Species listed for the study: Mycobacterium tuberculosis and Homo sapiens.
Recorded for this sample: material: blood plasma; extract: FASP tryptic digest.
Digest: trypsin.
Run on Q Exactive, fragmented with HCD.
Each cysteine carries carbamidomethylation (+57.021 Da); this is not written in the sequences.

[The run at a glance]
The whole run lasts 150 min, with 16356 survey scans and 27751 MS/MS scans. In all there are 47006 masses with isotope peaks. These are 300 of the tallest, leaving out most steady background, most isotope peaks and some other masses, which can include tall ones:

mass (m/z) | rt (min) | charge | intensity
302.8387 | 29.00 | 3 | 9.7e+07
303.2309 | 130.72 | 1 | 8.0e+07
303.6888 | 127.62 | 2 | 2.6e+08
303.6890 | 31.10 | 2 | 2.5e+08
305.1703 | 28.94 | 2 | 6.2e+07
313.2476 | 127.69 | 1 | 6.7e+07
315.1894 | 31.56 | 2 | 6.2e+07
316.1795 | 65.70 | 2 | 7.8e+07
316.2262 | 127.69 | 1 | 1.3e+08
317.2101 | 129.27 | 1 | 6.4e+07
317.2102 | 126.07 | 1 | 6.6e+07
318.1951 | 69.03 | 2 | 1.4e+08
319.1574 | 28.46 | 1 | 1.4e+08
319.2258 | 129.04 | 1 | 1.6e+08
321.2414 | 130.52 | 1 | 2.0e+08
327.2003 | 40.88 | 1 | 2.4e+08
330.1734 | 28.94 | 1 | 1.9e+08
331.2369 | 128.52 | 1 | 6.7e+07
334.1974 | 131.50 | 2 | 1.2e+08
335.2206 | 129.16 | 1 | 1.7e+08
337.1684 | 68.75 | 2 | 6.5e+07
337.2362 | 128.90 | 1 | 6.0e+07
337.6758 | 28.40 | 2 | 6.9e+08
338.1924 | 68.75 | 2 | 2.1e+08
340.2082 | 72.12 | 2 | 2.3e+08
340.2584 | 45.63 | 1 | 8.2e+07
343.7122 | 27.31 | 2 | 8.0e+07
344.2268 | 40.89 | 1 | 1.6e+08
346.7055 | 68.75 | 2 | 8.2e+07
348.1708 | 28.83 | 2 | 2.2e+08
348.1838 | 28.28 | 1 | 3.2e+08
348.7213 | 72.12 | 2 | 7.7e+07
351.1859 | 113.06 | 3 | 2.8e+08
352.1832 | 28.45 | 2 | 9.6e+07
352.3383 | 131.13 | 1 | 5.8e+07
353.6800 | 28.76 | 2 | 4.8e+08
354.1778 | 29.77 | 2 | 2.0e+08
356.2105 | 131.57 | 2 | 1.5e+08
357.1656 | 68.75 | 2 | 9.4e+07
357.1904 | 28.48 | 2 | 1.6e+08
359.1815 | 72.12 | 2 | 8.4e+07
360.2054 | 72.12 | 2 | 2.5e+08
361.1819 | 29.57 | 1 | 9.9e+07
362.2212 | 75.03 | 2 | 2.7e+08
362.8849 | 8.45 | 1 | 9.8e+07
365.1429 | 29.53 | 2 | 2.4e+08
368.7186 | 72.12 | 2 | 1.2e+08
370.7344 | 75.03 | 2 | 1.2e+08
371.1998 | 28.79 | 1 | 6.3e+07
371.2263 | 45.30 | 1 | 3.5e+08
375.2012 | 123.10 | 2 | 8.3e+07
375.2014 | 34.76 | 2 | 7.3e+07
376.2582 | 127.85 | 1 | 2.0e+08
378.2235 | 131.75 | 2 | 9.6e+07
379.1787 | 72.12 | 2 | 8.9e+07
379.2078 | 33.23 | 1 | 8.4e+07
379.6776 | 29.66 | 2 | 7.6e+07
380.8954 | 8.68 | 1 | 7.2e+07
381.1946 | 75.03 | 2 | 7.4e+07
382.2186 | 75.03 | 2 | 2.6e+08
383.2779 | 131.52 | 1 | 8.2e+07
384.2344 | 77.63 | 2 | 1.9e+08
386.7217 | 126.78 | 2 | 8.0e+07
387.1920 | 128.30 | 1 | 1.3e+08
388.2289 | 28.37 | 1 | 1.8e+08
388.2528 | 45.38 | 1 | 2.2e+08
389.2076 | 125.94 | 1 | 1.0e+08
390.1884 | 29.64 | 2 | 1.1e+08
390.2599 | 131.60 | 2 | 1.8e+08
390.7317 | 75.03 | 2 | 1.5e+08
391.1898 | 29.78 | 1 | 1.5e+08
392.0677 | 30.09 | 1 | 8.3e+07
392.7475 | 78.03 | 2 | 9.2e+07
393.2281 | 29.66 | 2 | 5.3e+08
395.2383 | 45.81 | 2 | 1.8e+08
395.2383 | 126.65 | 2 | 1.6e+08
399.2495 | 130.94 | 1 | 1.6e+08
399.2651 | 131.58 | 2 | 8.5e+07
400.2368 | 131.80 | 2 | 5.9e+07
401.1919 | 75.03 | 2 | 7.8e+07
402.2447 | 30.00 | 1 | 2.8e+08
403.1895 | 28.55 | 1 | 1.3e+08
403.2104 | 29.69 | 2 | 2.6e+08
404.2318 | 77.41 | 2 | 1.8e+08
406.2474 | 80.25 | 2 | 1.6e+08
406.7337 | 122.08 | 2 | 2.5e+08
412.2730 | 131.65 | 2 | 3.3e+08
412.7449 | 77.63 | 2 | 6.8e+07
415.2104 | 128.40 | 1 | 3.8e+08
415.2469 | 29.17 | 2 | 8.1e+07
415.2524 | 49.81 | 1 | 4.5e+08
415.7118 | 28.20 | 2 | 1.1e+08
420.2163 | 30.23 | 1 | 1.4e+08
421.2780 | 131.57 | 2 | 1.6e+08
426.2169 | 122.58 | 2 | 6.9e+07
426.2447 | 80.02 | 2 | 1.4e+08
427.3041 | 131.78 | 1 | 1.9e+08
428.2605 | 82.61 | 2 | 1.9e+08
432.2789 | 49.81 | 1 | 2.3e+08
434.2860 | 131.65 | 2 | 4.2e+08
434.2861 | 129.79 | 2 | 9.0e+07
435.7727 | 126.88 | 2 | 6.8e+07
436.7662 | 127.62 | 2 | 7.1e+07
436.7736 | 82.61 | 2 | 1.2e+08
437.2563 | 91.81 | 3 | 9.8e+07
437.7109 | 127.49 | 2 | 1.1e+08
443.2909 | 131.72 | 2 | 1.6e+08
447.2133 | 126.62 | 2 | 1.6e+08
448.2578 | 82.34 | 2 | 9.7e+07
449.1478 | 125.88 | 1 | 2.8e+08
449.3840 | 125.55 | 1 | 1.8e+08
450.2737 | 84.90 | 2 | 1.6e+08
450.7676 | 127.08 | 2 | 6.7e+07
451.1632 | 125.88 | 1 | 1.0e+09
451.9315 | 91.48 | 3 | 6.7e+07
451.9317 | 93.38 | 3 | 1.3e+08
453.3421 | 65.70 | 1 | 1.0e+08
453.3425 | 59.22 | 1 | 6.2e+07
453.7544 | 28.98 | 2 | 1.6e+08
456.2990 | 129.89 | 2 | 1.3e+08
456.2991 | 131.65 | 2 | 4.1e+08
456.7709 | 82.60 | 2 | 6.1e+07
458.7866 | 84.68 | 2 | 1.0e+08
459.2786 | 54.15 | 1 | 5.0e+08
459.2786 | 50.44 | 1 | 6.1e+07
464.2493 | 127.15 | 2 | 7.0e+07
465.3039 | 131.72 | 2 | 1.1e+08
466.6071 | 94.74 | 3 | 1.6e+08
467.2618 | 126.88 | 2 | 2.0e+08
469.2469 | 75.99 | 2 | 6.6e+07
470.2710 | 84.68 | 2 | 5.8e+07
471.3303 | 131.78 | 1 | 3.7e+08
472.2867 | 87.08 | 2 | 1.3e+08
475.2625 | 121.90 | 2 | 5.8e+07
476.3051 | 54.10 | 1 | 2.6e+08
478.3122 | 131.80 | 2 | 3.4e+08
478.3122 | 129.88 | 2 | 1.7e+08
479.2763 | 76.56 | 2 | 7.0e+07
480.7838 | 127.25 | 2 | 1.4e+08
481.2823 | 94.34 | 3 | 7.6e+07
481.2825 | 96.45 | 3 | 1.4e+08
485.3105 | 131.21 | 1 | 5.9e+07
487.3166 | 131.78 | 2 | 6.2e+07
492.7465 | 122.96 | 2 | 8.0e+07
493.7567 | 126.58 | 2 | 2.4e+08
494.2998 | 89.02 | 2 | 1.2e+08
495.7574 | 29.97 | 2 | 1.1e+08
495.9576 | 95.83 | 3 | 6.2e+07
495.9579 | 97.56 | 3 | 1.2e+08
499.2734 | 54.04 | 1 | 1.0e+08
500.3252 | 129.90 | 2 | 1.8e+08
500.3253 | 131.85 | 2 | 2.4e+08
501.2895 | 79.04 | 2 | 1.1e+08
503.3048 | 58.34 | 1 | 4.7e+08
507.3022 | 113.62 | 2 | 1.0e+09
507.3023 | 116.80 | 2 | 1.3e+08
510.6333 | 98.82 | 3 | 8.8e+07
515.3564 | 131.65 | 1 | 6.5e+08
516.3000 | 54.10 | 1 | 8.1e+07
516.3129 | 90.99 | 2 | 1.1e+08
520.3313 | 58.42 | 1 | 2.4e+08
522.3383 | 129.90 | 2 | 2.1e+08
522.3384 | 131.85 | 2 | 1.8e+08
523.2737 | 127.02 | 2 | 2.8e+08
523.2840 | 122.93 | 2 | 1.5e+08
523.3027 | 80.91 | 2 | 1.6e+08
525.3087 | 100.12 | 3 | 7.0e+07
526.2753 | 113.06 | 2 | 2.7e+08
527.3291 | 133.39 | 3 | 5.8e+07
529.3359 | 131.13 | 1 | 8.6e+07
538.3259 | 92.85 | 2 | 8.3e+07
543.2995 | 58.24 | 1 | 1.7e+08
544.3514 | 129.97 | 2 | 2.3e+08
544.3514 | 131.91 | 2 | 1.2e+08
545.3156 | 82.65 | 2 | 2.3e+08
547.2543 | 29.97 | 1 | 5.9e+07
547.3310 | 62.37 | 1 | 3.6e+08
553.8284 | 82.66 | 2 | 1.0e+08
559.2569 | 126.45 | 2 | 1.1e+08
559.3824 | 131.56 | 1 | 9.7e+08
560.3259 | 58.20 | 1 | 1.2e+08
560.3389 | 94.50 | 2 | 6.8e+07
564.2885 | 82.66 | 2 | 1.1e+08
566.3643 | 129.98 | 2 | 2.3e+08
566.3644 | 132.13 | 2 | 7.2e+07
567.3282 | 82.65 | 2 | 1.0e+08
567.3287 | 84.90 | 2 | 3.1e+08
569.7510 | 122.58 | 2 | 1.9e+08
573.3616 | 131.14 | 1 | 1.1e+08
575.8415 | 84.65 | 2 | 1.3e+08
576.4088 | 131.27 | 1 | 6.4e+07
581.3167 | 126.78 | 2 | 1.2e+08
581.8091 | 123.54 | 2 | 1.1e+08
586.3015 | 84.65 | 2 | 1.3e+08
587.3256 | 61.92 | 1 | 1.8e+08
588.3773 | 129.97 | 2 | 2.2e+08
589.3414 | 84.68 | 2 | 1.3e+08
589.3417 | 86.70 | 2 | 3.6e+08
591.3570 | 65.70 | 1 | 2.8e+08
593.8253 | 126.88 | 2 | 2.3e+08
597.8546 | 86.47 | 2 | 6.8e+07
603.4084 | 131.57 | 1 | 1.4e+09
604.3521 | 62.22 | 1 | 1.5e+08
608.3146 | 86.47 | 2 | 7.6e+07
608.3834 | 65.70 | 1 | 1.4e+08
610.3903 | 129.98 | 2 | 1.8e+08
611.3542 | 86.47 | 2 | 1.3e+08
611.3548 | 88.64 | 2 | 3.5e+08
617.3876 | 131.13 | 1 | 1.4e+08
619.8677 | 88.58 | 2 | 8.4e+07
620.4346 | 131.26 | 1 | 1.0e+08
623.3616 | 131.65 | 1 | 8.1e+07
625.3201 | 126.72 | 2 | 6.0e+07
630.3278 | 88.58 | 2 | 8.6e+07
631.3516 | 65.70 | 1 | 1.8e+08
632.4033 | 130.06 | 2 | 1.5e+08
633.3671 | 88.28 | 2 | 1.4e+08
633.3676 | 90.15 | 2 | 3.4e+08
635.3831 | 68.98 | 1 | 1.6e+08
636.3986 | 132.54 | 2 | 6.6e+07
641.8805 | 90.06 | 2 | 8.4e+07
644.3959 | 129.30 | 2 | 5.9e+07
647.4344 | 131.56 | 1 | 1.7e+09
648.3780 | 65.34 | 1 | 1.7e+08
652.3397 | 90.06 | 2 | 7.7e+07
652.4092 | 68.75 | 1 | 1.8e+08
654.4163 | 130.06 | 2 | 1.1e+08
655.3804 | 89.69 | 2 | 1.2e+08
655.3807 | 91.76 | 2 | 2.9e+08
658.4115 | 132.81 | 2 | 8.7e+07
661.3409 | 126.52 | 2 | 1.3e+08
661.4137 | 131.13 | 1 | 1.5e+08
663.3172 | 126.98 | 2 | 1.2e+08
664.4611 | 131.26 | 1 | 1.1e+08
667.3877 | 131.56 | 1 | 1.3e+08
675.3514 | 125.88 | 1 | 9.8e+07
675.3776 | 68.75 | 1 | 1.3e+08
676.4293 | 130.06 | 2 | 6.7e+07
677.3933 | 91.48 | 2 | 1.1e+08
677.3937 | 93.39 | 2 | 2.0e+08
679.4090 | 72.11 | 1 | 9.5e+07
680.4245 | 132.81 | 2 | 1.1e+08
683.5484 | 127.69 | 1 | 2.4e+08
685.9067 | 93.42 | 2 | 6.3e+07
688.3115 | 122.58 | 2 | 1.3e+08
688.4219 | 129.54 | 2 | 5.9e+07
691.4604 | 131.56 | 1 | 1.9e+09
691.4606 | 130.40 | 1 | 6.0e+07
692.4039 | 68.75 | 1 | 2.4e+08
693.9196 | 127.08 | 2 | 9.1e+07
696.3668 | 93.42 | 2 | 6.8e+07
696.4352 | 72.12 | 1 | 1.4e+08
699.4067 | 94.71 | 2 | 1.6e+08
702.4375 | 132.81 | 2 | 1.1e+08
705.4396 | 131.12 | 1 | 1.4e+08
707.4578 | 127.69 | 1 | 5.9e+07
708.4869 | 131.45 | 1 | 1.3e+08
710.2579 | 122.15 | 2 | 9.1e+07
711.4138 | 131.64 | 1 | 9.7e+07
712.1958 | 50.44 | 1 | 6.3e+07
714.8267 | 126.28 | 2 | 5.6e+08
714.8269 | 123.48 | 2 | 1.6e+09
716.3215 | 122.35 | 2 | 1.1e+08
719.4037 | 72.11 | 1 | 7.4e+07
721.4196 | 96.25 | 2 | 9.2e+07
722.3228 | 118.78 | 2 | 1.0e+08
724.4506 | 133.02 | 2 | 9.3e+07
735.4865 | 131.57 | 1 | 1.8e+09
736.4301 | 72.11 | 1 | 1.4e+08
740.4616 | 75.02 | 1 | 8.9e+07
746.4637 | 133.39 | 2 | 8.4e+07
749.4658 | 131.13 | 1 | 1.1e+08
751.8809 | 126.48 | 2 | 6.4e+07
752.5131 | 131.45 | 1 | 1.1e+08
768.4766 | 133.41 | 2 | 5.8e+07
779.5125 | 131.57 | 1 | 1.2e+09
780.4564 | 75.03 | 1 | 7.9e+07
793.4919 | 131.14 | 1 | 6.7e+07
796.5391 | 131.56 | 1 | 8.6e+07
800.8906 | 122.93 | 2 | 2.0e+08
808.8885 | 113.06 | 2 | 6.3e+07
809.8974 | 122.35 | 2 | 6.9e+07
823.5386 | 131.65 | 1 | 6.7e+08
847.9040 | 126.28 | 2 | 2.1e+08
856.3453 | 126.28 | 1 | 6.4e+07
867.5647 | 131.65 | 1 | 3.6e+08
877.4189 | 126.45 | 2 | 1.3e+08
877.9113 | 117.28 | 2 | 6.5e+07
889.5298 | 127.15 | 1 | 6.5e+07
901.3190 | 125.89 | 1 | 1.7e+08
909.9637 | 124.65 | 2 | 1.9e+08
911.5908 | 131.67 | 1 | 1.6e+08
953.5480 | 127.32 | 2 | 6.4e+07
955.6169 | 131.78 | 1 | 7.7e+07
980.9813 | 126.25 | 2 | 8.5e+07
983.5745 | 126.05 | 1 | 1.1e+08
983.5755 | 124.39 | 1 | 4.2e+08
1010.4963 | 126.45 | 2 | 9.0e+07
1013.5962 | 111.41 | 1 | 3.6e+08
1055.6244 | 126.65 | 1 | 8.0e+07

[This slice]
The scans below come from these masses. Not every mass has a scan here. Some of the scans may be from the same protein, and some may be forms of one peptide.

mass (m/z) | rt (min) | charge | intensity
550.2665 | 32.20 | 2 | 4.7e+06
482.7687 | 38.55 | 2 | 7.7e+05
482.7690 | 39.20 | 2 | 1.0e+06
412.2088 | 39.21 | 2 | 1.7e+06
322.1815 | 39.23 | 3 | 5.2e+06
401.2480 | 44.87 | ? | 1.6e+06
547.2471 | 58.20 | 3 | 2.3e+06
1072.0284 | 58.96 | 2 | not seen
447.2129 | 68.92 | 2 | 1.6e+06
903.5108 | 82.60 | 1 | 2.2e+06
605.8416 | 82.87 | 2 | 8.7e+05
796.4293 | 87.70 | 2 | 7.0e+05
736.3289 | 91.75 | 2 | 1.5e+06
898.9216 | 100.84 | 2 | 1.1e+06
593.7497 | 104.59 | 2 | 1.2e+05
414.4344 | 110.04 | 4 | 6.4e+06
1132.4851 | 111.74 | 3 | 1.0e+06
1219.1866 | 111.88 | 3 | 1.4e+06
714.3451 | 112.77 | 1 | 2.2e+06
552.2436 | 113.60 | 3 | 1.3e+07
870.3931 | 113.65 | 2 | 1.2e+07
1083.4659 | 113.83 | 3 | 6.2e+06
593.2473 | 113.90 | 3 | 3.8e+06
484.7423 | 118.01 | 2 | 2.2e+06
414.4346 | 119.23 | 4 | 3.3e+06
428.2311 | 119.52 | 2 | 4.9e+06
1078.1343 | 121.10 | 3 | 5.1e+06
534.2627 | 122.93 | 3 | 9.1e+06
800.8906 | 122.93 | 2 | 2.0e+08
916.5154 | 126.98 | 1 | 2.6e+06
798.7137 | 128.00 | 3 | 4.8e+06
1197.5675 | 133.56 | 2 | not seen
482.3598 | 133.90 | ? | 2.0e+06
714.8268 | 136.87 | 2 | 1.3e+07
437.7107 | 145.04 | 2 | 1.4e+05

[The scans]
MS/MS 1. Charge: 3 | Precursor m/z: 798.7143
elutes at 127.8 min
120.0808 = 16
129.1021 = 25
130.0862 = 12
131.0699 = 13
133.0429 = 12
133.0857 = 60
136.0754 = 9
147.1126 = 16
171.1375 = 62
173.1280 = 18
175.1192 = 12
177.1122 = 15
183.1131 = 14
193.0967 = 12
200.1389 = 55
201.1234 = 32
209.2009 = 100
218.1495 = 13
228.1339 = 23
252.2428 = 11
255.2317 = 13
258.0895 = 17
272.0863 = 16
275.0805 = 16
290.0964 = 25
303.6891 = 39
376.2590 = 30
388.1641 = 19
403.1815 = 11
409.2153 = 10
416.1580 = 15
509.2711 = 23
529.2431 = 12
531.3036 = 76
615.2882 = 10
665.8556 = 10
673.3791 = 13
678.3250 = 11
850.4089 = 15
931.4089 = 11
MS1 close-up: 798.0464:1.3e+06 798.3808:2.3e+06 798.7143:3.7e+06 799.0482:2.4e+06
Peak labels:
  147.1126 y1
  218.1495 y2
  678.3250 y6
  850.4089 y8
  388.1641 b3
  129.1021 y1-H2O
  130.0862 y1-NH3
  200.1389 y2-H2O
  201.1234 y2-NH3
  133.0429 C(cam) immonium
Leading candidate: LCNIPCSALLSSDITASVNCAK
Confidence: low
Source protein: Lysozyme C (LYZ, P00698, Gallus gallus), a common contaminant, if the peptide is right

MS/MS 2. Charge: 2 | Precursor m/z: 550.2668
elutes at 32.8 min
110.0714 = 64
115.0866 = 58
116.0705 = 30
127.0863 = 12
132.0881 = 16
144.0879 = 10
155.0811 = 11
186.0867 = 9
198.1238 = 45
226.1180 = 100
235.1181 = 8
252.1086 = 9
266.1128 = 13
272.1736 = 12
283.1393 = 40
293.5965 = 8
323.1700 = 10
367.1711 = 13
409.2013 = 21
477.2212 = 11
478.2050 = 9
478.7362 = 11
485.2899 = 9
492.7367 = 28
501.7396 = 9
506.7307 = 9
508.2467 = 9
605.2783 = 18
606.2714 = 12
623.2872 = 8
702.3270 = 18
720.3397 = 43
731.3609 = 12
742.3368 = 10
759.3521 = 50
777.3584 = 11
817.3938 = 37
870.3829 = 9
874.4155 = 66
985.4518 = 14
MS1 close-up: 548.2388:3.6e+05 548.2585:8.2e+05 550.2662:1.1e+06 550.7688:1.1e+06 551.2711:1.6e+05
Peak labels: nothing assigned
Leading candidate: none found

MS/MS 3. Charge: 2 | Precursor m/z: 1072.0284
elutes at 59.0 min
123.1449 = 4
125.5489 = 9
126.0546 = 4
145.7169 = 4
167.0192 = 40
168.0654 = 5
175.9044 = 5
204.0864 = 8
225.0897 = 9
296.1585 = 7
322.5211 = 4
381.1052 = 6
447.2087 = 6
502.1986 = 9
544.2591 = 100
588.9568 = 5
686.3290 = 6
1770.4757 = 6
Peak labels: nothing assigned
Leading candidate: no peptide assigned

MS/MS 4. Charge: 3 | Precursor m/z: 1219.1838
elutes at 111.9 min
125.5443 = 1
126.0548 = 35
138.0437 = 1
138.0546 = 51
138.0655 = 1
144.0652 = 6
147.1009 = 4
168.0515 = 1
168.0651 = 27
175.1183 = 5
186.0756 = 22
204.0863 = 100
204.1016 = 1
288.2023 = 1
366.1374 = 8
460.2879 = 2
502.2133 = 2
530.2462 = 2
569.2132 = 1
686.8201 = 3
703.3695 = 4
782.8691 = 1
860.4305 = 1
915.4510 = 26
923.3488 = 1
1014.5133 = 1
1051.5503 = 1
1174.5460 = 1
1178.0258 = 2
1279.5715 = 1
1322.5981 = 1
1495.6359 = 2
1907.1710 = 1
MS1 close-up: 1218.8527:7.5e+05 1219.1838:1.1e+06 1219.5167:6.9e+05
Peak labels:
  175.1183 y1
  288.2023 y2
  460.2879 y4
  703.3695 y6
  915.4510 y8
  1014.5133 y9
  1174.5460 y10
  1495.6359 y13
  860.4305 b8
  138.0546 HexNAc fragment oxonium
  144.0652 HexNAc fragment oxonium
  168.0651 HexNAc-2H2O oxonium
  186.0756 HexNAc-H2O oxonium
  204.0863 HexNAc oxonium
  366.1374 HexHexNAc oxonium
  1178.0258 Y0^2+
  1279.5715 Y1^2+
Leading candidate: GLTFQQN[Glycan:HexNAc4Hex3]ASSM[Oxidation]CVPDQDTAIR isolated at M+2
Confidence: high
Source protein: Immunoglobulin heavy constant mu (IGHM, P01871) (or a close relative)

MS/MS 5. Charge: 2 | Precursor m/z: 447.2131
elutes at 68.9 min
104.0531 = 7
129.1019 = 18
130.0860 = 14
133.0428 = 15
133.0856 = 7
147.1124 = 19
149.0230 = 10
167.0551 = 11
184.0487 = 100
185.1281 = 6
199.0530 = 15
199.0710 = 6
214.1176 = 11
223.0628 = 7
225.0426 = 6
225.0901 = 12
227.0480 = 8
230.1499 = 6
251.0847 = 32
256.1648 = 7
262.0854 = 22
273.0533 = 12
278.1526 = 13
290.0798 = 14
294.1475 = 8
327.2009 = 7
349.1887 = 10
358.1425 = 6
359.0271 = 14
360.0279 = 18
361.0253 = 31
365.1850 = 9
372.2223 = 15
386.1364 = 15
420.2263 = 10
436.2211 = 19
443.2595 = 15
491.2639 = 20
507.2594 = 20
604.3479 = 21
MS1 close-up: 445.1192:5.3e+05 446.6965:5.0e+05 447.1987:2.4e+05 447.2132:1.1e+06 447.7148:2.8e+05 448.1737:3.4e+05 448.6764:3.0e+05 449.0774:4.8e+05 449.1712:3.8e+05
Peak labels:
  147.1124 y1
  278.1526 y2
  349.1887 y3
  420.2263 y4
  491.2639 y5
  604.3479 y6
  290.0798 b2
  129.1019 y1-H2O
  130.0860 y1-NH3
  133.0428 a1
  262.0854 a2
  214.1176 int(AAA)
  256.1648 int(LAA)
  327.2009 int(LAAA)
  104.0531 M immonium
Leading candidate: CELAAAMK
Confidence: very high
Source protein: Lysozyme C (LYZ, P00698, Gallus gallus), a common contaminant

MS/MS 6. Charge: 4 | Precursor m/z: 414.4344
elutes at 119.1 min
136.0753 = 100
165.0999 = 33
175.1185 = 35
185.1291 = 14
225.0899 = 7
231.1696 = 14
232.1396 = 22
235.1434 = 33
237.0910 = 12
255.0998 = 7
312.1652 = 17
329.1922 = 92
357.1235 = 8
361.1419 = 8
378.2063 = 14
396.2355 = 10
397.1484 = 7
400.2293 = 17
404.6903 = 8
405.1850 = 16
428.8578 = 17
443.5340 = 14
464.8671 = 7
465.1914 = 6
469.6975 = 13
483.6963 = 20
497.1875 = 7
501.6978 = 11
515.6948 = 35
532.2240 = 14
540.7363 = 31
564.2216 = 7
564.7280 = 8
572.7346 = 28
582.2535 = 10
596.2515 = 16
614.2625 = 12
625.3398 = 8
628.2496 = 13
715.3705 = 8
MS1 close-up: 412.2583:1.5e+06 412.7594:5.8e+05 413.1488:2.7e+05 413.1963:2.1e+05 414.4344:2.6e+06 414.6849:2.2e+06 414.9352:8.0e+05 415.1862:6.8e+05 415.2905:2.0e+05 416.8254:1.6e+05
Peak labels:
  175.1185 y1
  232.1396 y2
  329.1922 y3
  165.0999 y3^2+
  400.2293 y4
  625.3398 y6
  312.1652 y3-NH3
  235.1434 a2
  136.0753 Y immonium
Leading candidate: YVTSAPM[Oxidation]PEPQAPGR plus a calcium ion in place of two protons (+37.947 Da), site not determined
Confidence: low
Source protein: Immunoglobulin heavy constant mu (IGHM, P01871) (or a close relative), if the peptide is right

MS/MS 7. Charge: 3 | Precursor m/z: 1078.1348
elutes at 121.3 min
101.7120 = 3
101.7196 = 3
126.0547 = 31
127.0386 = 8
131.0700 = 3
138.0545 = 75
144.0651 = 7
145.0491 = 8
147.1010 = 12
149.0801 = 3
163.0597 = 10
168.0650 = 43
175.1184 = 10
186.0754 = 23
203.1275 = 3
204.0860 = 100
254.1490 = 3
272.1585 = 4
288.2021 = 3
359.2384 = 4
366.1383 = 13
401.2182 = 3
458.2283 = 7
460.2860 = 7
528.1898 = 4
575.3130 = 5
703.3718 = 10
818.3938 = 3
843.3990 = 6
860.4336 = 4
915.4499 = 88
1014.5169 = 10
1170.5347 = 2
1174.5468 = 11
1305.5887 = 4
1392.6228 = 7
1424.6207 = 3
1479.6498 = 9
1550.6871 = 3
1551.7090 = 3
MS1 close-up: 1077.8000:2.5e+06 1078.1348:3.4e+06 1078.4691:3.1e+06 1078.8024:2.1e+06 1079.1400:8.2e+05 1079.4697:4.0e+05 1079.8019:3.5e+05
Peak labels: nothing assigned
Leading candidate: no peptide assigned

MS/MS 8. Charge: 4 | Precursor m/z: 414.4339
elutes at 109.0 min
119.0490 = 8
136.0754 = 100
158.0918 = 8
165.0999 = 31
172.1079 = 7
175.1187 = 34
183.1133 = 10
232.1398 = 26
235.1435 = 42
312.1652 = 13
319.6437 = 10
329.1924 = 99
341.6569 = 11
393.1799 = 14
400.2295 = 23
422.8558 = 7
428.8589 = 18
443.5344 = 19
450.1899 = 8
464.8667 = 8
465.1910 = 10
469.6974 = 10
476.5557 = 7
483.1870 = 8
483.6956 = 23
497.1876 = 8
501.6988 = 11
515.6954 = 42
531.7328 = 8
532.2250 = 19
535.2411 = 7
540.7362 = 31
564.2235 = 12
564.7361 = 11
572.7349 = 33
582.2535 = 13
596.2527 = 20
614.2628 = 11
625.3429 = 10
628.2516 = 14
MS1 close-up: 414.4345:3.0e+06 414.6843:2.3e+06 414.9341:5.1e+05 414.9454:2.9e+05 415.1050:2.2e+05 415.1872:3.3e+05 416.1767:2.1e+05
Peak labels:
  175.1187 y1
  232.1398 y2
  329.1924 y3
  165.0999 y3^2+
  400.2295 y4
  625.3429 y6
  158.0918 y1-NH3
  312.1652 y3-NH3
  235.1435 a2
  136.0754 Y immonium
Leading candidate: YVTSAPM[Oxidation]PEPQAPGR plus a calcium ion in place of two protons (+37.947 Da), site not determined
Confidence: low
Source protein: Immunoglobulin heavy constant mu (IGHM, P01871) (or a close relative), if the peptide is right

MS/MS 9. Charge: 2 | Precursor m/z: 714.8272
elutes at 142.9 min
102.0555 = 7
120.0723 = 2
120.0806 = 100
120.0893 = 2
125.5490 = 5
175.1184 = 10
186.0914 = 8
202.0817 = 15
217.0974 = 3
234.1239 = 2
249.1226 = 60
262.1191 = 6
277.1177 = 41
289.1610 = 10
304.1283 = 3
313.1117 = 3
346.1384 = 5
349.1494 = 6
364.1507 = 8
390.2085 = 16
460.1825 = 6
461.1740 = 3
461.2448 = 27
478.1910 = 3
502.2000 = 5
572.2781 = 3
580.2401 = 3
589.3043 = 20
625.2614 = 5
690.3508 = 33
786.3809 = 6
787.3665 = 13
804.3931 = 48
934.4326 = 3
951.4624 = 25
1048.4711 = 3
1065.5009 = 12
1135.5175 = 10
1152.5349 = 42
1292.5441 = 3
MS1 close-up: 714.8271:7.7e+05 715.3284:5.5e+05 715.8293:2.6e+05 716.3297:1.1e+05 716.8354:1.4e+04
Peak labels:
  175.1184 y1
  289.1610 y2
  390.2085 y3
  461.2448 y4
  589.3043 y5
  690.3508 y6
  804.3931 y7
  951.4624 y8
  1065.5009 y9
  1152.5349 y10
  277.1177 b2
  364.1507 b3
  478.1910 b4
  625.2614 b5
  572.2781 y5-NH3
  786.3809 y7-H2O
  787.3665 y7-NH3
  934.4326 y8-NH3
  1048.4711 y9-NH3
  1135.5175 y10-NH3
  346.1384 b3-H2O
  460.1825 b4-H2O
  249.1226 a2
  202.0817 int(SN)
  234.1239 int(NF-CO)
  262.1191 int(NF)
  349.1494 int(SNF)
  102.0555 E immonium
  120.0806 F immonium
Leading candidate: FESNFNTQATNR
Confidence: very high
Source protein: Lysozyme C (LYZ, P00698, Gallus gallus), a common contaminant

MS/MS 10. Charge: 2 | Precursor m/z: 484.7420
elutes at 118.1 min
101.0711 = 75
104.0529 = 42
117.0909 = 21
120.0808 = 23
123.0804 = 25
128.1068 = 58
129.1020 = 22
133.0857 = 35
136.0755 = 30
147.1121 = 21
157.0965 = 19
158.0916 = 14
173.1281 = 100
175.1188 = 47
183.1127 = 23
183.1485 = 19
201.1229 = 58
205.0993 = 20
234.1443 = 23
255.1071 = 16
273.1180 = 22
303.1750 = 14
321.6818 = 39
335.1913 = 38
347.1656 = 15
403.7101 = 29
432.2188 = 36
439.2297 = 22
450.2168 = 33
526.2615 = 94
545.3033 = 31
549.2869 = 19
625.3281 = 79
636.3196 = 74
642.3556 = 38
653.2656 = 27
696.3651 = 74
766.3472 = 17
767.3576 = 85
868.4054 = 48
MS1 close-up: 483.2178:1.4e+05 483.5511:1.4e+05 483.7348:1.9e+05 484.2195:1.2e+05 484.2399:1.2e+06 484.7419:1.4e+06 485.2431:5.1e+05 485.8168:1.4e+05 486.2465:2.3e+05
Peak labels:
  175.1188 y1
  439.2297 y3
  526.2615 y4
  625.3281 y5
  696.3651 y6
  273.1180 b3
  158.0916 y1-NH3
  403.7101 y7-H2O^2+
  255.1071 b3-H2O
  101.0711 Q immonium
  136.0755 Y immonium
Leading candidate: GSQAVSYTR
Confidence: high
Source protein: IgGFc-binding protein (FCGBP, Q9Y6R7)

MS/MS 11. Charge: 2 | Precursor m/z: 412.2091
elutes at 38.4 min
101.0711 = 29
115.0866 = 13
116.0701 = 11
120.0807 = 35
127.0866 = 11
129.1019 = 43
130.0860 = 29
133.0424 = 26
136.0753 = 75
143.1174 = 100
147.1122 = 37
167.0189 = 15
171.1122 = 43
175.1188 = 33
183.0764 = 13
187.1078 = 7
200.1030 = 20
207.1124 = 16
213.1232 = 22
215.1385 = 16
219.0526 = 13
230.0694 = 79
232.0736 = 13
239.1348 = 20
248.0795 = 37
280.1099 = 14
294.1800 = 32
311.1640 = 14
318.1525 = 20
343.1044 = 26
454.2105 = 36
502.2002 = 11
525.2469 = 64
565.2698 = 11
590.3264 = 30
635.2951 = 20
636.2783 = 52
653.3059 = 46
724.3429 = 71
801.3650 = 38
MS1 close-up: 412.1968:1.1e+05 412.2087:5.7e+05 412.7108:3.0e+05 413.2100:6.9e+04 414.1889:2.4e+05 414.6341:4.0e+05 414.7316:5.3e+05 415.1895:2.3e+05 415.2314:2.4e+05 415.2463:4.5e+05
Peak labels:
  147.1122 y1
  294.1800 y2
  454.2105 y3
  525.2469 y4
  653.3059 y5
  724.3429 y6
  171.1122 b2
  129.1019 y1-H2O
  130.0860 y1-NH3
  636.2783 y5-NH3
  143.1174 a2
  200.1030 int(AQ)
  232.0736 int(AC)
  101.0711 Q immonium
  120.0807 F immonium
  133.0424 C(cam) immonium
Leading candidate: VAQACFK
Confidence: very high
Source protein: Cornulin (CRNN, Q9UBG3)

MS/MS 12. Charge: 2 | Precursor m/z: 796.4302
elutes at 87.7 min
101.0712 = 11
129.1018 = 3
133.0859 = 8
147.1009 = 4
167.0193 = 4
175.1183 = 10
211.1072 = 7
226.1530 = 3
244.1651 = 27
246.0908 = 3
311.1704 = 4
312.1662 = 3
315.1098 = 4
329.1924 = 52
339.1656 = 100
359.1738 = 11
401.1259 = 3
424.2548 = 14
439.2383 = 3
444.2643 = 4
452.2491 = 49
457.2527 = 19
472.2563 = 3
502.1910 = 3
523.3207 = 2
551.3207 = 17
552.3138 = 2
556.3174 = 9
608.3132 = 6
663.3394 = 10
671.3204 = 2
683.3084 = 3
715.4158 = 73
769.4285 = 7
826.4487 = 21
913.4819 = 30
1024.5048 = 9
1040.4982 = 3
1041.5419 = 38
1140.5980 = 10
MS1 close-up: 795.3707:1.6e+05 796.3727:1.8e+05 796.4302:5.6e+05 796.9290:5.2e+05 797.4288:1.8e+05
Peak labels:
  175.1183 y1
  329.1924 y3
  457.2527 y4
  556.3174 y5
  769.4285 y8
  826.4487 y9
  913.4819 y10
  1041.5419 y11
  211.1072 b2
  339.1656 b3
  452.2491 b4
  551.3207 b5
  312.1662 y3-NH3
  439.2383 y4-H2O
  1024.5048 y11-NH3
  311.1704 a3
  424.2548 a4
  523.3207 a5
  101.0712 Q immonium
Leading candidate: [Gln->pyro-Glu]-QVQLVQSGGGVVQPGR
Confidence: very high
Source protein: Immunoglobulin gamma-1 heavy chain (P0DOX5)

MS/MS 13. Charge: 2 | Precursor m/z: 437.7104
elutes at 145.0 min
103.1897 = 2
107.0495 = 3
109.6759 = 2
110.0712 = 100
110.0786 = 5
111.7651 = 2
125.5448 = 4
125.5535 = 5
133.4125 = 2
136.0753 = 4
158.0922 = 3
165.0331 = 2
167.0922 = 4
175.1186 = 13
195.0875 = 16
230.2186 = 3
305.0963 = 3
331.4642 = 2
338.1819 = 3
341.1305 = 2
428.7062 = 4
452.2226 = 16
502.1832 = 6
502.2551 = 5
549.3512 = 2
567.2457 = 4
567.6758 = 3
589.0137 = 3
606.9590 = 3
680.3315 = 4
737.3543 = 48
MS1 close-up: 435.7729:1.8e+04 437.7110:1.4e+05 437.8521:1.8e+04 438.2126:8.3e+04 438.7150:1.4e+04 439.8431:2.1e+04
Peak labels:
  175.1186 y1
  338.1819 y2
  452.2226 y3
  567.2457 y4
  680.3315 y5
  737.3543 y6
  195.0875 b2
  158.0922 y1-NH3
  167.0922 a2
  428.7062 p-H2O^2+
  110.0712 H immonium
  136.0753 Y immonium
Leading candidate: HGLDNYR
Confidence: very high
Source protein: Lysozyme C (LYZ, P00698, Gallus gallus), a common contaminant

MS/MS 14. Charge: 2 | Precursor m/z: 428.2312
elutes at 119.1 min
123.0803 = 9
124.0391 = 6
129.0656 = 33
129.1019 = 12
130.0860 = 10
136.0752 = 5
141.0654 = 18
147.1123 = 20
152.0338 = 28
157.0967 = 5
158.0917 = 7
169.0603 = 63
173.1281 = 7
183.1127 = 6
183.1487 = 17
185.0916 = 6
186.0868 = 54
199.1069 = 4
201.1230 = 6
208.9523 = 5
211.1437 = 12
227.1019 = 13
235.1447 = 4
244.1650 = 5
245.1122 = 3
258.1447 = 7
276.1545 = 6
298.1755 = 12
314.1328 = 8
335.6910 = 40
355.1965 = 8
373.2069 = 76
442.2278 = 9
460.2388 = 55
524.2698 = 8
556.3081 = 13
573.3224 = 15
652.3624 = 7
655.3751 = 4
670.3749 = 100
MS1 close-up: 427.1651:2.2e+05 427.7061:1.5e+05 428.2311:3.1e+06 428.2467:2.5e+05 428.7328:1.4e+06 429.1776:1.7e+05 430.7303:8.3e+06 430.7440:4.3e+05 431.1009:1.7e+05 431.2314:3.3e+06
Peak labels:
  147.1123 y1
  276.1545 y2
  373.2069 y3
  460.2388 y4
  573.3224 y5
  670.3749 y6
  335.6910 y6^2+
  186.0868 b2
  129.1019 y1-H2O
  130.0860 y1-NH3
  258.1447 y2-H2O
  355.1965 y3-H2O
  442.2278 y4-H2O
  652.3624 y6-H2O
  169.0603 b2-NH3
  158.0917 a2
  157.0967 int(SP-CO)
  173.1281 int(LS-CO)
  183.1127 int(LS-H2O)
  183.1487 int(PL-CO)
  185.0916 int(SP)
  199.1069 int(PE-CO)
  201.1230 int(LS)
  211.1437 int(PL)
  227.1019 int(PE)
  298.1755 int(PLS)
  314.1328 int(SPE)
  524.2698 int(PLSPE)
Leading candidate: GQPLSPEK
Confidence: very high
Source protein: Immunoglobulin heavy constant mu (IGHM, P01871)

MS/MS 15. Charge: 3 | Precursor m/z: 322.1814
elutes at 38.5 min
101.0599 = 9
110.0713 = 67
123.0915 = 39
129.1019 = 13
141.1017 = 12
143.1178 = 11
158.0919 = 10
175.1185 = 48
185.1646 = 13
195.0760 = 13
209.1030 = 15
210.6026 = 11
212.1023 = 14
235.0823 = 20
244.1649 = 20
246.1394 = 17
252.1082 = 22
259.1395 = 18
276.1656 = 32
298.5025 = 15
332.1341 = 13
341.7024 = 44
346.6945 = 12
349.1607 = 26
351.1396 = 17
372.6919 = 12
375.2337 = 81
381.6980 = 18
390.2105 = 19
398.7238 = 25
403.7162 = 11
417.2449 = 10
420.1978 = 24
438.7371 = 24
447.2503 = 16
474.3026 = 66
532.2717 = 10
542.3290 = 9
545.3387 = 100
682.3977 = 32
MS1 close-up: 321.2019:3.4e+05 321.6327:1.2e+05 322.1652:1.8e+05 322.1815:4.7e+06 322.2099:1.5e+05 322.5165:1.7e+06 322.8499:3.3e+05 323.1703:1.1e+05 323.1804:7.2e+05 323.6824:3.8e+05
Peak labels:
  175.1185 y1
  276.1656 y2
  375.2337 y3
  474.3026 y4
  545.3387 y5
  682.3977 y6
  341.7024 y6^2+
  398.7238 y7^2+
  447.2503 y8^2+
  298.5025 y8^3+
  420.1978 b4
  210.6026 b4^2+
  158.0919 y1-NH3
  259.1395 y2-NH3
  390.2105 y7-NH3^2+
  438.7371 y8-NH3^2+
  141.1017 a2
  209.1030 int(HA)
  212.1023 int(PN)
  252.1082 int(NH)
  349.1607 int(PNH)
  110.0713 H immonium
Leading candidate: APNHAVVTR
Confidence: very high
Source protein: Serotransferrin (TF, P02787)

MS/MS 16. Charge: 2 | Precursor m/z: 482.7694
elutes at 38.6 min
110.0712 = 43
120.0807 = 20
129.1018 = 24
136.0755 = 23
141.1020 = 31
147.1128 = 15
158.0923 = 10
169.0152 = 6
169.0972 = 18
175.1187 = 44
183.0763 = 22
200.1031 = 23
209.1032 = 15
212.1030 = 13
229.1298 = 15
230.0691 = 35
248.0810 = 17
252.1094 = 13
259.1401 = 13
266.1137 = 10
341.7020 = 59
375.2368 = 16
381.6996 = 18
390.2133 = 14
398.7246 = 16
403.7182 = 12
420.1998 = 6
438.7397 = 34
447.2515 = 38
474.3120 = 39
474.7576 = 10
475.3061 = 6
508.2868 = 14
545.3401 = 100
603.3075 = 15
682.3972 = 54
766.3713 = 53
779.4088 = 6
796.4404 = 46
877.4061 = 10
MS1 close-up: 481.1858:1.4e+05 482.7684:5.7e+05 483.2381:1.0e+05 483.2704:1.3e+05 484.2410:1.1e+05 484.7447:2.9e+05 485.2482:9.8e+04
Same neutral mass as scan 15, in a different charge state and at about the same time. Shared peaks include scan 15's b4, y1, y3, y5, y6, y6^2+, y7^2+ and y8^2+.
Peak labels:
  175.1187 y1
  375.2368 y3
  545.3401 y5
  682.3972 y6
  341.7020 y6^2+
  796.4404 y7
  398.7246 y7^2+
  447.2515 y8^2+
  169.0972 b2
  420.1998 b4
  158.0923 y1-NH3
  259.1401 y2-NH3
  779.4088 y7-NH3
  390.2133 y7-NH3^2+
  438.7397 y8-NH3^2+
  266.1137 b3-NH3
  141.1020 a2
  209.1032 int(HA)
  212.1030 int(PN)
  252.1094 int(NH)
  110.0712 H immonium
Leading candidate: APNHAVVTR
Confidence: very high
Source protein: Serotransferrin (TF, P02787)

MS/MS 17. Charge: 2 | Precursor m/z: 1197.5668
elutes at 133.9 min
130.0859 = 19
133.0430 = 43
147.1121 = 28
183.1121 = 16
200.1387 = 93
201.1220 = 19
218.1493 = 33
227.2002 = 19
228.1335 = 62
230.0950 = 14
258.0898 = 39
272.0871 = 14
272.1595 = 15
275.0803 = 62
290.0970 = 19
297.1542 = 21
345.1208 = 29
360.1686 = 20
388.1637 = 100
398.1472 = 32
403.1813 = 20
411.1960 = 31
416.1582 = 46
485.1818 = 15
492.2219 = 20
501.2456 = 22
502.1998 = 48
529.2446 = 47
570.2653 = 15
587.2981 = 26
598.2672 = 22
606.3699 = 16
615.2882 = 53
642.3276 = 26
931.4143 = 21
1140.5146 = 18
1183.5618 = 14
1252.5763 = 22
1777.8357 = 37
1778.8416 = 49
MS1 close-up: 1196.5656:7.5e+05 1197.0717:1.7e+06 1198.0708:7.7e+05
Peak labels:
  147.1121 y1
  218.1493 y2
  492.2219 y4
  1252.5763 y12
  388.1637 b3
  501.2456 b4
  130.0859 y1-NH3
  200.1387 y2-H2O
  201.1220 y2-NH3
  1778.8416 y17-H2O
  360.1686 a3
  272.0871 int(SSD-H2O)
  272.1595 int(SAL)
  290.0970 int(SSD)
  345.1208 int(PCS)
  403.1813 int(LSSD)
  416.1582 int(PCSA)
  529.2446 int(PCSAL)
  642.3276 int(PCSALL)
  133.0430 C(cam) immonium
Leading candidate: LCNIPCSALLSSDITASVNCAK
Confidence: low
Source protein: Lysozyme C (LYZ, P00698, Gallus gallus), a common contaminant, if the peptide is right

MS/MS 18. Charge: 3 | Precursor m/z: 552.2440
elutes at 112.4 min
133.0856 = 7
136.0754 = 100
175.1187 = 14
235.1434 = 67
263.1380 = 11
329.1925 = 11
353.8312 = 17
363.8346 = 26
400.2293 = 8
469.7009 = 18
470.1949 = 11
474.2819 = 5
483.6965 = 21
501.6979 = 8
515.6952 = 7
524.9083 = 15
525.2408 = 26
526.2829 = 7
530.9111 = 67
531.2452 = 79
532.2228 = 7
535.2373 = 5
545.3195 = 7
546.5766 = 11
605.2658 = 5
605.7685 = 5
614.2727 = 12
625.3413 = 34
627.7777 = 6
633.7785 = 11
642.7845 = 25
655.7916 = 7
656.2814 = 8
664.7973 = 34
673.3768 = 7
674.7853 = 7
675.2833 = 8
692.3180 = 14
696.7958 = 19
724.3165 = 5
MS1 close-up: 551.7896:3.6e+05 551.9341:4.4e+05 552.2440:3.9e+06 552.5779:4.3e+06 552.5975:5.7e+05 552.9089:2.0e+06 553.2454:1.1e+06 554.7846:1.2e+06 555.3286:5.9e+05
Peak labels:
  175.1187 y1
  329.1925 y3
  400.2293 y4
  625.3413 y6
  696.7958 y13^2+
  263.1380 b2
  664.7973 y13-CH4SO^2+
  235.1434 a2
  530.9111 p-CH4SO^3+
  136.0754 Y immonium
  531.2452 p-CH4SO^3+ isotope
Leading candidate: YVTSAPM[Oxidation]PEPQAPGR and a calcium ion in place of two protons (+37.947 Da), position not fixed by the fragments
Confidence: low
Source protein: Immunoglobulin heavy constant mu (IGHM, P01871) (or a close relative), if the peptide is right

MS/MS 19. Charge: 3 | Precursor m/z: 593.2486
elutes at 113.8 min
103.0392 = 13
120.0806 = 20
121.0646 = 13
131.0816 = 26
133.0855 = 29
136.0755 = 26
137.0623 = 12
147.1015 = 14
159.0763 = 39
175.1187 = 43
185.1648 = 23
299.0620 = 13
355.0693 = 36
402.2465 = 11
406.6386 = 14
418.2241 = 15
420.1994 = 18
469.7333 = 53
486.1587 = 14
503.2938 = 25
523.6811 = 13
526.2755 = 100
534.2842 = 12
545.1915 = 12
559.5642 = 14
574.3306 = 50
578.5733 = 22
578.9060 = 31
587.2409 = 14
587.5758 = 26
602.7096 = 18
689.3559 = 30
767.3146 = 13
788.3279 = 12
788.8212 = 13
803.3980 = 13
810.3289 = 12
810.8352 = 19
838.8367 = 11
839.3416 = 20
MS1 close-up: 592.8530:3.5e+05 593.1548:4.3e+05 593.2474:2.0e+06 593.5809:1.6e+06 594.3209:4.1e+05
Peak labels:
  175.1187 y1
  402.2465 y3
  503.2938 y4
  574.3306 y5
  689.3559 y6
  803.3980 y7
  559.5642 y15^3+
  159.0763 b2
  131.0816 a2
  587.2409 p-H2O^3+
  587.5758 p-NH3^3+
  136.0755 Y immonium
Leading candidate: TGSGDIENYNDATQVR and a potassium ion in place of a proton (+37.956 Da), position not fixed by the fragments
Confidence: high
Source protein: Alpha-amylase 1A (AMY1A, P0DUB6) (or a close relative)

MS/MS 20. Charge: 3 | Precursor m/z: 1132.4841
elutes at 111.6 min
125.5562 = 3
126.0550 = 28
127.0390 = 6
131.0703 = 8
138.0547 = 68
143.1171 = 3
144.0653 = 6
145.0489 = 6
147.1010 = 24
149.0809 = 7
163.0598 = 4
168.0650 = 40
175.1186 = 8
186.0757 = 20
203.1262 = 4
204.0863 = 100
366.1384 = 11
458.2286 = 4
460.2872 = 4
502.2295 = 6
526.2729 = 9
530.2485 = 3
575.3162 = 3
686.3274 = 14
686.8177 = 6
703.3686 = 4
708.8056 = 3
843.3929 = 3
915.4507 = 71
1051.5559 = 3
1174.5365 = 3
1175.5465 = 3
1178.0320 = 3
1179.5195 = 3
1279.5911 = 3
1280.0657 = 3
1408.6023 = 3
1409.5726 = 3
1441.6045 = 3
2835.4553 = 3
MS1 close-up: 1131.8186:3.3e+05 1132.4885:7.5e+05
Peak labels:
  175.1186 y1
  460.2872 y4
  575.3162 y5
  703.3686 y6
  915.4507 y8
  458.2286 y8^2+
  1174.5365 y10
  1408.6023 y12
  843.3929 b8-NH3
  143.1171 a2
  138.0547 HexNAc fragment oxonium
  144.0653 HexNAc fragment oxonium
  168.0650 HexNAc-2H2O oxonium
  186.0757 HexNAc-H2O oxonium
  204.0863 HexNAc oxonium
  366.1384 HexHexNAc oxonium
  1178.0320 Y0^2+
  1279.5911 Y1^2+
  1175.5465 y10 isotope
Leading candidate: GLTFQQNASSM[Oxidation]CVPDQDTAIR carrying about 1038 Da of N-glycan of unsettled composition, taking the precursor as the M+2 isotope peak
Confidence: high
Source protein: Immunoglobulin heavy constant mu (IGHM, P01871) (or a close relative)

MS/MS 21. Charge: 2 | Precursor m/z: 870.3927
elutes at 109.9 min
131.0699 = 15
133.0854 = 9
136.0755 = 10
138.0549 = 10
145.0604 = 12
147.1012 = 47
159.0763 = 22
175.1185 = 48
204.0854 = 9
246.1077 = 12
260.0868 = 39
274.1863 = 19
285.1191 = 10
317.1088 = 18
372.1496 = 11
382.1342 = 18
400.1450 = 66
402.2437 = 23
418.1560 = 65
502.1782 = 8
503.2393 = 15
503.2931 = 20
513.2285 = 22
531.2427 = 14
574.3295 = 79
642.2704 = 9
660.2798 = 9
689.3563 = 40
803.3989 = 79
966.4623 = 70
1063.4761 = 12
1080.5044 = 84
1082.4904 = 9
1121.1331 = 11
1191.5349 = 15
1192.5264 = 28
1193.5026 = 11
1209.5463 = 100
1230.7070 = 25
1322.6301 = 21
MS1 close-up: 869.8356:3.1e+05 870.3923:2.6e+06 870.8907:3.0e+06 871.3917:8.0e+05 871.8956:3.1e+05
Compared with scan 19, the neutral mass is about 37.95 Da lighter. Shared peaks include scan 19's b2, y1, y3, y4, y5, y6 and y7.
Peak labels:
  175.1185 y1
  274.1863 y2
  402.2437 y3
  503.2931 y4
  574.3295 y5
  689.3563 y6
  803.3989 y7
  966.4623 y8
  1080.5044 y9
  1209.5463 y10
  1322.6301 y11
  159.0763 b2
  246.1077 b3
  418.1560 b5
  531.2427 b6
  660.2798 b7
  1063.4761 y9-NH3
  1191.5349 y10-H2O
  1192.5264 y10-NH3
  285.1191 b4-H2O
  400.1450 b5-H2O
  513.2285 b6-H2O
  642.2704 b7-H2O
  145.0604 int(GS)
  260.0868 int(SGD)
  317.1088 int(GSGD)
  136.0755 Y immonium
Leading candidate: TGSGDIENYNDATQVR
Confidence: very high
Source protein: Alpha-amylase 1A (AMY1A, P0DUB6) (or a close relative)

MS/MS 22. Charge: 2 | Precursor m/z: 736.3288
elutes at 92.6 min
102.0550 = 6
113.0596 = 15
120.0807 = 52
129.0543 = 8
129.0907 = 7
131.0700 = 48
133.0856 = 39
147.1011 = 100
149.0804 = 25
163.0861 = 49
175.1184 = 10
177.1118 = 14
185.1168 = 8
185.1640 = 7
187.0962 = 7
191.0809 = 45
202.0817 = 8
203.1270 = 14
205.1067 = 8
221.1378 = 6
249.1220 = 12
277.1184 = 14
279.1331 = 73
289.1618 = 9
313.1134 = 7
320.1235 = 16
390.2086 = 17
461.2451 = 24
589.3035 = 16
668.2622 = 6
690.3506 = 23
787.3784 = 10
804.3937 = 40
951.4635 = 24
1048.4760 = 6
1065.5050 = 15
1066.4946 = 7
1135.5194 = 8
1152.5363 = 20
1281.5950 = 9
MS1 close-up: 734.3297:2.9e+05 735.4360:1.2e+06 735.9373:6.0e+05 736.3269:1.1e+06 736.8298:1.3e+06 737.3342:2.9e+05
Compared with scan 9, this peptide measures about 43.00 Da heavier. The peaks in common include that scan's y3, y4, y5, y6, y7, y8, y9 and y10. Moved by the same mass: scan 9's b2 to 320.1235, b5 to 668.2622.
Peak labels:
  175.1184 y1
  289.1618 y2
  390.2086 y3
  461.2451 y4
  589.3035 y5
  690.3506 y6
  804.3937 y7
  951.4635 y8
  1065.5050 y9
  1152.5363 y10
  191.0809 b1
  320.1235 b2
  668.2622 b5
  1048.4760 y9-NH3
  1135.5194 y10-NH3
  163.0861 a1
  202.0817 int(SN)
  102.0550 E immonium
  120.0807 F immonium
Leading candidate: [Carbamyl]-FESNFNTQATNR
Confidence: high
Source protein: Lysozyme C (LYZ, P00698, Gallus gallus), a common contaminant

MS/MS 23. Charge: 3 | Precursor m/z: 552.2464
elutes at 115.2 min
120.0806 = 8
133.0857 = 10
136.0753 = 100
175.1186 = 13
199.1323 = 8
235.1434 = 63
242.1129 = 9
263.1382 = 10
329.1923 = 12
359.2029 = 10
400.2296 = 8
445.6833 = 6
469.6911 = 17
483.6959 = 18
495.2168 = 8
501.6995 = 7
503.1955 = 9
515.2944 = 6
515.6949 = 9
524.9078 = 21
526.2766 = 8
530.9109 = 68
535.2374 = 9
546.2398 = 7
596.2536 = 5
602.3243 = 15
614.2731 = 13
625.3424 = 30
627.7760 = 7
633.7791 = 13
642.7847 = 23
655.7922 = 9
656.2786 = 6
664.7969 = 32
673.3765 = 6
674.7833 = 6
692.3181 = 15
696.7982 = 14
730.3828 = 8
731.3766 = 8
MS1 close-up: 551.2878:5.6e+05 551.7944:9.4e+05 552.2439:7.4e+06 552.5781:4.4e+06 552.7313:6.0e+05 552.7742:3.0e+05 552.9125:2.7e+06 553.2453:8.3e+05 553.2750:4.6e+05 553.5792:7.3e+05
Peak labels:
  175.1186 y1
  329.1923 y3
  400.2296 y4
  625.3424 y6
  696.7982 y13^2+
  263.1382 b2
  235.1434 a2
  530.9109 p-CH4SO^3+
  546.2398 p-H2O^3+
  136.0753 Y immonium
Leading candidate: YVTSAPM[Oxidation]PEPQAPGR, carrying a potassium ion in place of a proton (+37.956 Da) at an undetermined site
Confidence: low
Source protein: Immunoglobulin heavy constant mu (IGHM, P01871) (or a close relative), if the peptide is right

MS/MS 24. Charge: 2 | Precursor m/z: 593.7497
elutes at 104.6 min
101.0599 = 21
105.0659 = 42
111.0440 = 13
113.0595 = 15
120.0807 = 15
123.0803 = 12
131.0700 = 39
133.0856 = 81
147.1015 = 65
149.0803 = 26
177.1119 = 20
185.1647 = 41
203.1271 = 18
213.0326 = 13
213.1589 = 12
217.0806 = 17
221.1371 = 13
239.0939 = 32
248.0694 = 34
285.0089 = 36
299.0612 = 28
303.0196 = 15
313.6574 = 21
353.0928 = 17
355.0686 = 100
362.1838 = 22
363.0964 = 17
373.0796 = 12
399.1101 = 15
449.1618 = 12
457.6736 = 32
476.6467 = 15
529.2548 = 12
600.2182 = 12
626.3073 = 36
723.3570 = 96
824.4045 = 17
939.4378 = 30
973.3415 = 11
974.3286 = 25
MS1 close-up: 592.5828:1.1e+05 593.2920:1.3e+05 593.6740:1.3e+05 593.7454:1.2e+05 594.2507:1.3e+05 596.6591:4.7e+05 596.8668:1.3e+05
Peak labels:
  529.2548 y4
  626.3073 y5
  313.6574 y5^2+
  723.3570 y6
  362.1838 y6^2+
  824.4045 y7
  939.4378 y8
  248.0694 b2
  363.0964 b3
Leading candidate: SCDTPPPCPR
Confidence: very high
Source protein: Immunoglobulin heavy constant gamma 3 (IGHG3, P01860)

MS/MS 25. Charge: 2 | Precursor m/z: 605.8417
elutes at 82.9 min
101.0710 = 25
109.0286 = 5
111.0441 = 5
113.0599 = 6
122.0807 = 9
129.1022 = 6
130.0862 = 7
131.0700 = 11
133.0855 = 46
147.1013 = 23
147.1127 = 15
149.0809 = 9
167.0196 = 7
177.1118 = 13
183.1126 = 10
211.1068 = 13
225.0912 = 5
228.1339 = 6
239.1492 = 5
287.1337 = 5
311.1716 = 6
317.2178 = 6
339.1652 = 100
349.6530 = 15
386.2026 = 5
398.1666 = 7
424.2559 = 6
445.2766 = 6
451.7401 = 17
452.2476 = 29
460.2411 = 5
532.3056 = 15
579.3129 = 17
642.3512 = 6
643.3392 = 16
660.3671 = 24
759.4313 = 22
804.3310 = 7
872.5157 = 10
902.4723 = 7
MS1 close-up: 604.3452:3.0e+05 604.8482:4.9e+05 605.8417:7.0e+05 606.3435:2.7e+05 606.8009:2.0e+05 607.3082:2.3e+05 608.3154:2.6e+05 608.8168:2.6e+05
Peak labels: nothing assigned
Leading candidate: none found

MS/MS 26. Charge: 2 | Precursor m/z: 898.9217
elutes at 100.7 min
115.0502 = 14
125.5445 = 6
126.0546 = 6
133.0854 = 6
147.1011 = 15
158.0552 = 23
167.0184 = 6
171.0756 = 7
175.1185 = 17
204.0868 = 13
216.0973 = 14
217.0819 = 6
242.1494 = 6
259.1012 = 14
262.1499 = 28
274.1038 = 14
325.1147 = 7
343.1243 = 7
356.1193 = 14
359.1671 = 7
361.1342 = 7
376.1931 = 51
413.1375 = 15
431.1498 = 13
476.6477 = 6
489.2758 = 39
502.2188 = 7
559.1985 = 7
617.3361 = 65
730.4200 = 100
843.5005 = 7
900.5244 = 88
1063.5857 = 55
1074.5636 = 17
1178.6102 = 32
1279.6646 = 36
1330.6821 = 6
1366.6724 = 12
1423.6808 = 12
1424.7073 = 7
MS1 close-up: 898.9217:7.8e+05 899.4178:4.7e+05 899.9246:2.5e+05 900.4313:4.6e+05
Peak labels:
  175.1185 y1
  262.1499 y2
  376.1931 y3
  489.2758 y4
  617.3361 y5
  730.4200 y6
  843.5005 y7
  900.5244 y8
  1063.5857 y9
  1178.6102 y10
  1279.6646 y11
  158.0552 b1
  259.1012 b2
  431.1498 b4
  359.1671 y3-NH3
  356.1193 b3-H2O
  413.1375 b4-H2O
  217.0819 int(TD)
  242.1494 int(LQ)
  274.1038 int(TDG)
  361.1342 int(TDGS)
Leading candidate: [Carbamyl]-NTDGSTDYGILQINSR
Confidence: high
Source protein: Lysozyme C (LYZ, P00698, Gallus gallus), a common contaminant

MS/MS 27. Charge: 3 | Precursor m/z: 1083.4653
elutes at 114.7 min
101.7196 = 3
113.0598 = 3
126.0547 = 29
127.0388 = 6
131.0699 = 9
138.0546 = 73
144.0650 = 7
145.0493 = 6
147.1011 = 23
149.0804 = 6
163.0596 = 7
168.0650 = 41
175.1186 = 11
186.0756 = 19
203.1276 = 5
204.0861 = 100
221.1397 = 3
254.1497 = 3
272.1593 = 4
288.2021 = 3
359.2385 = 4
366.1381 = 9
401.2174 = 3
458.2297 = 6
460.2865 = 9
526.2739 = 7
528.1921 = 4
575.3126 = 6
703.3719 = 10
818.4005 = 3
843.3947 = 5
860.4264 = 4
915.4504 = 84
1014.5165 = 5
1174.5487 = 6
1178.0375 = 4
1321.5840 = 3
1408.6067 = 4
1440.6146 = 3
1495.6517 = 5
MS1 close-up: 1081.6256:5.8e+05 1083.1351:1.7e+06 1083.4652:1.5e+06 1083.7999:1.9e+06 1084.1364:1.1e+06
Peak labels: nothing assigned
Leading candidate: no reliable match

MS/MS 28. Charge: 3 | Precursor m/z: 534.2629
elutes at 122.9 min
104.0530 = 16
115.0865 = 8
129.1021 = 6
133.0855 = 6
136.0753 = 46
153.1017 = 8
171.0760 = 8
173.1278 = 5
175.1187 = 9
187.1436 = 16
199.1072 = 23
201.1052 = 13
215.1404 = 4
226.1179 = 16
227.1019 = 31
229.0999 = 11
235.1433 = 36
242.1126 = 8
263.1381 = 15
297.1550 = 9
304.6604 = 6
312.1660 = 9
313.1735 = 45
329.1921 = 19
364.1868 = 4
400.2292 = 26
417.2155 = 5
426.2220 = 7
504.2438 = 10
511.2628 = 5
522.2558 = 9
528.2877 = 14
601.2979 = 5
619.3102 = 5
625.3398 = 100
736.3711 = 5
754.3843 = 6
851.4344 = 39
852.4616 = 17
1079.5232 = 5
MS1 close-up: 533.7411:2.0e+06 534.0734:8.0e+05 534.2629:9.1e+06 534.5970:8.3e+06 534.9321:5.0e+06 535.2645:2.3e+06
Peak labels:
  175.1187 y1
  329.1921 y3
  400.2292 y4
  528.2877 y5
  625.3398 y6
  313.1735 y6^2+
  754.3843 y7
  851.4344 y8
  426.2220 y8^2+
  1079.5232 y10
  263.1381 b2
  364.1868 b3
  522.2558 b5
  619.3102 b6
  312.1660 y3-NH3
  511.2628 y5-NH3
  304.6604 y6-NH3^2+
  736.3711 y7-H2O
  417.2155 y8-H2O^2+
  504.2438 b5-H2O
  601.2979 b6-H2O
  235.1433 a2
  199.1072 int(PE-CO)
  201.1052 int(PM-CO)
  226.1179 int(PQ)
  227.1019 int(PE)
  229.0999 int(PM)
  297.1550 int(PQA)
  104.0530 M immonium
  136.0753 Y immonium
Leading candidate: YVTSAPMPEPQAPGR
Confidence: very high
Source protein: Immunoglobulin heavy constant mu (IGHM, P01871) (or a close relative)

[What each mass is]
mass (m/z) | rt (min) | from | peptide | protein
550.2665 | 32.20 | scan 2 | no label | -
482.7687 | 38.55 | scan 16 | APNHAVVTR | TF
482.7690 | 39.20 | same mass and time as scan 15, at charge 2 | APNHAVVTR | TF
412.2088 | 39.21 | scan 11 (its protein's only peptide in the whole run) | VAQACFK | CRNN (rests on one peptide)
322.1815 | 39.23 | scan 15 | APNHAVVTR | TF
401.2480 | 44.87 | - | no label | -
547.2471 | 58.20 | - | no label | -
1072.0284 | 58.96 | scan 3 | no label | -
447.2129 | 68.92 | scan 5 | CELAAAMK | LYZ of Gallus gallus, a contaminant
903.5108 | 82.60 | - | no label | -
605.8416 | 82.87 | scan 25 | no label | -
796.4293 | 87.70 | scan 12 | [Gln->pyro-Glu]-QVQLVQSGGGVVQPGR | Immunoglobulin gamma-1 heavy chain (P0DOX5)
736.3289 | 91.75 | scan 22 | [Carbamyl]-FESNFNTQATNR | LYZ of Gallus gallus, a contaminant
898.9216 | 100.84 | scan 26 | [Carbamyl]-NTDGSTDYGILQINSR | LYZ of Gallus gallus, a contaminant
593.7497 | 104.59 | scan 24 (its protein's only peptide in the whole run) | SCDTPPPCPR | IGHG3 (rests on one peptide)
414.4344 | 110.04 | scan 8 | YVTSAPM[Oxidation]PEPQAPGR plus a calcium ion in place of two protons (+37.947 Da), site not determined (only a guess) | IGHM (or a close relative), if the peptide is right
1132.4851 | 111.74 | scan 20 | GLTFQQNASSM[Oxidation]CVPDQDTAIR plus an N-glycan near 1038 Da; its composition is open, taking the precursor as the M+2 isotope peak | IGHM (or a close relative)
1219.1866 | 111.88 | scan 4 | GLTFQQN[Glycan:HexNAc4Hex3]ASSM[Oxidation]CVPDQDTAIR isolated at M+2 | IGHM (or a close relative)
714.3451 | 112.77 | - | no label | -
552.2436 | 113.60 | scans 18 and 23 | YVTSAPM[Oxidation]PEPQAPGR, carrying a potassium ion in place of a proton (+37.956 Da) at an undetermined site (only a guess) | IGHM (or a close relative), if the peptide is right
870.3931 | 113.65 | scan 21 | TGSGDIENYNDATQVR | AMY1A (or a close relative)
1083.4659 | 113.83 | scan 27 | no label | -
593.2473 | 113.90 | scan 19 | TGSGDIENYNDATQVR with a potassium ion in place of a proton (+37.956 Da); the site is not settled | AMY1A (or a close relative)
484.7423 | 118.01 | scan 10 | GSQAVSYTR | FCGBP
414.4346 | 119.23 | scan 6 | YVTSAPM[Oxidation]PEPQAPGR and a calcium ion in place of two protons (+37.947 Da), position not fixed by the fragments (only a guess) | IGHM (or a close relative), if the peptide is right
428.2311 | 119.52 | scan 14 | GQPLSPEK | IGHM
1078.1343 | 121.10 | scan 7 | no label | -
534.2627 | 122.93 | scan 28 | YVTSAPMPEPQAPGR | IGHM (or a close relative)
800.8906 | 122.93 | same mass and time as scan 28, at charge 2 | YVTSAPMPEPQAPGR | IGHM (or a close relative)
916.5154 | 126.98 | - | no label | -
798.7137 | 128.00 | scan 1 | LCNIPCSALLSSDITASVNCAK (uncertain) | LYZ of Gallus gallus, a contaminant, if the peptide is right
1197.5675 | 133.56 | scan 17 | LCNIPCSALLSSDITASVNCAK (uncertain) | LYZ of Gallus gallus, a contaminant, if the peptide is right
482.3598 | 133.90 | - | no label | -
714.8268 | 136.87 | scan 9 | FESNFNTQATNR | LYZ of Gallus gallus, a contaminant
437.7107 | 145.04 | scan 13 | HGLDNYR | LYZ of Gallus gallus, a contaminant

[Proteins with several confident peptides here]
- Scans 4, 14, 20 and 28: 3 peptides of Immunoglobulin heavy constant mu (IGHM, P01871). These scans cover residues 203-223 and 369-391 of its 474 residues. 2 of the peptides could also come from a close relative. Scans 6, 8, 18 and 23 may belong here too.
- Scans 5, 9, 13, 22 and 26: 4 peptides of Lysozyme C (LYZ, P00698, Gallus gallus), a common contaminant. These scans cover residues 24-31, 33-39 and 52-79 of its 147 residues. Scans 1 and 17 may belong here too.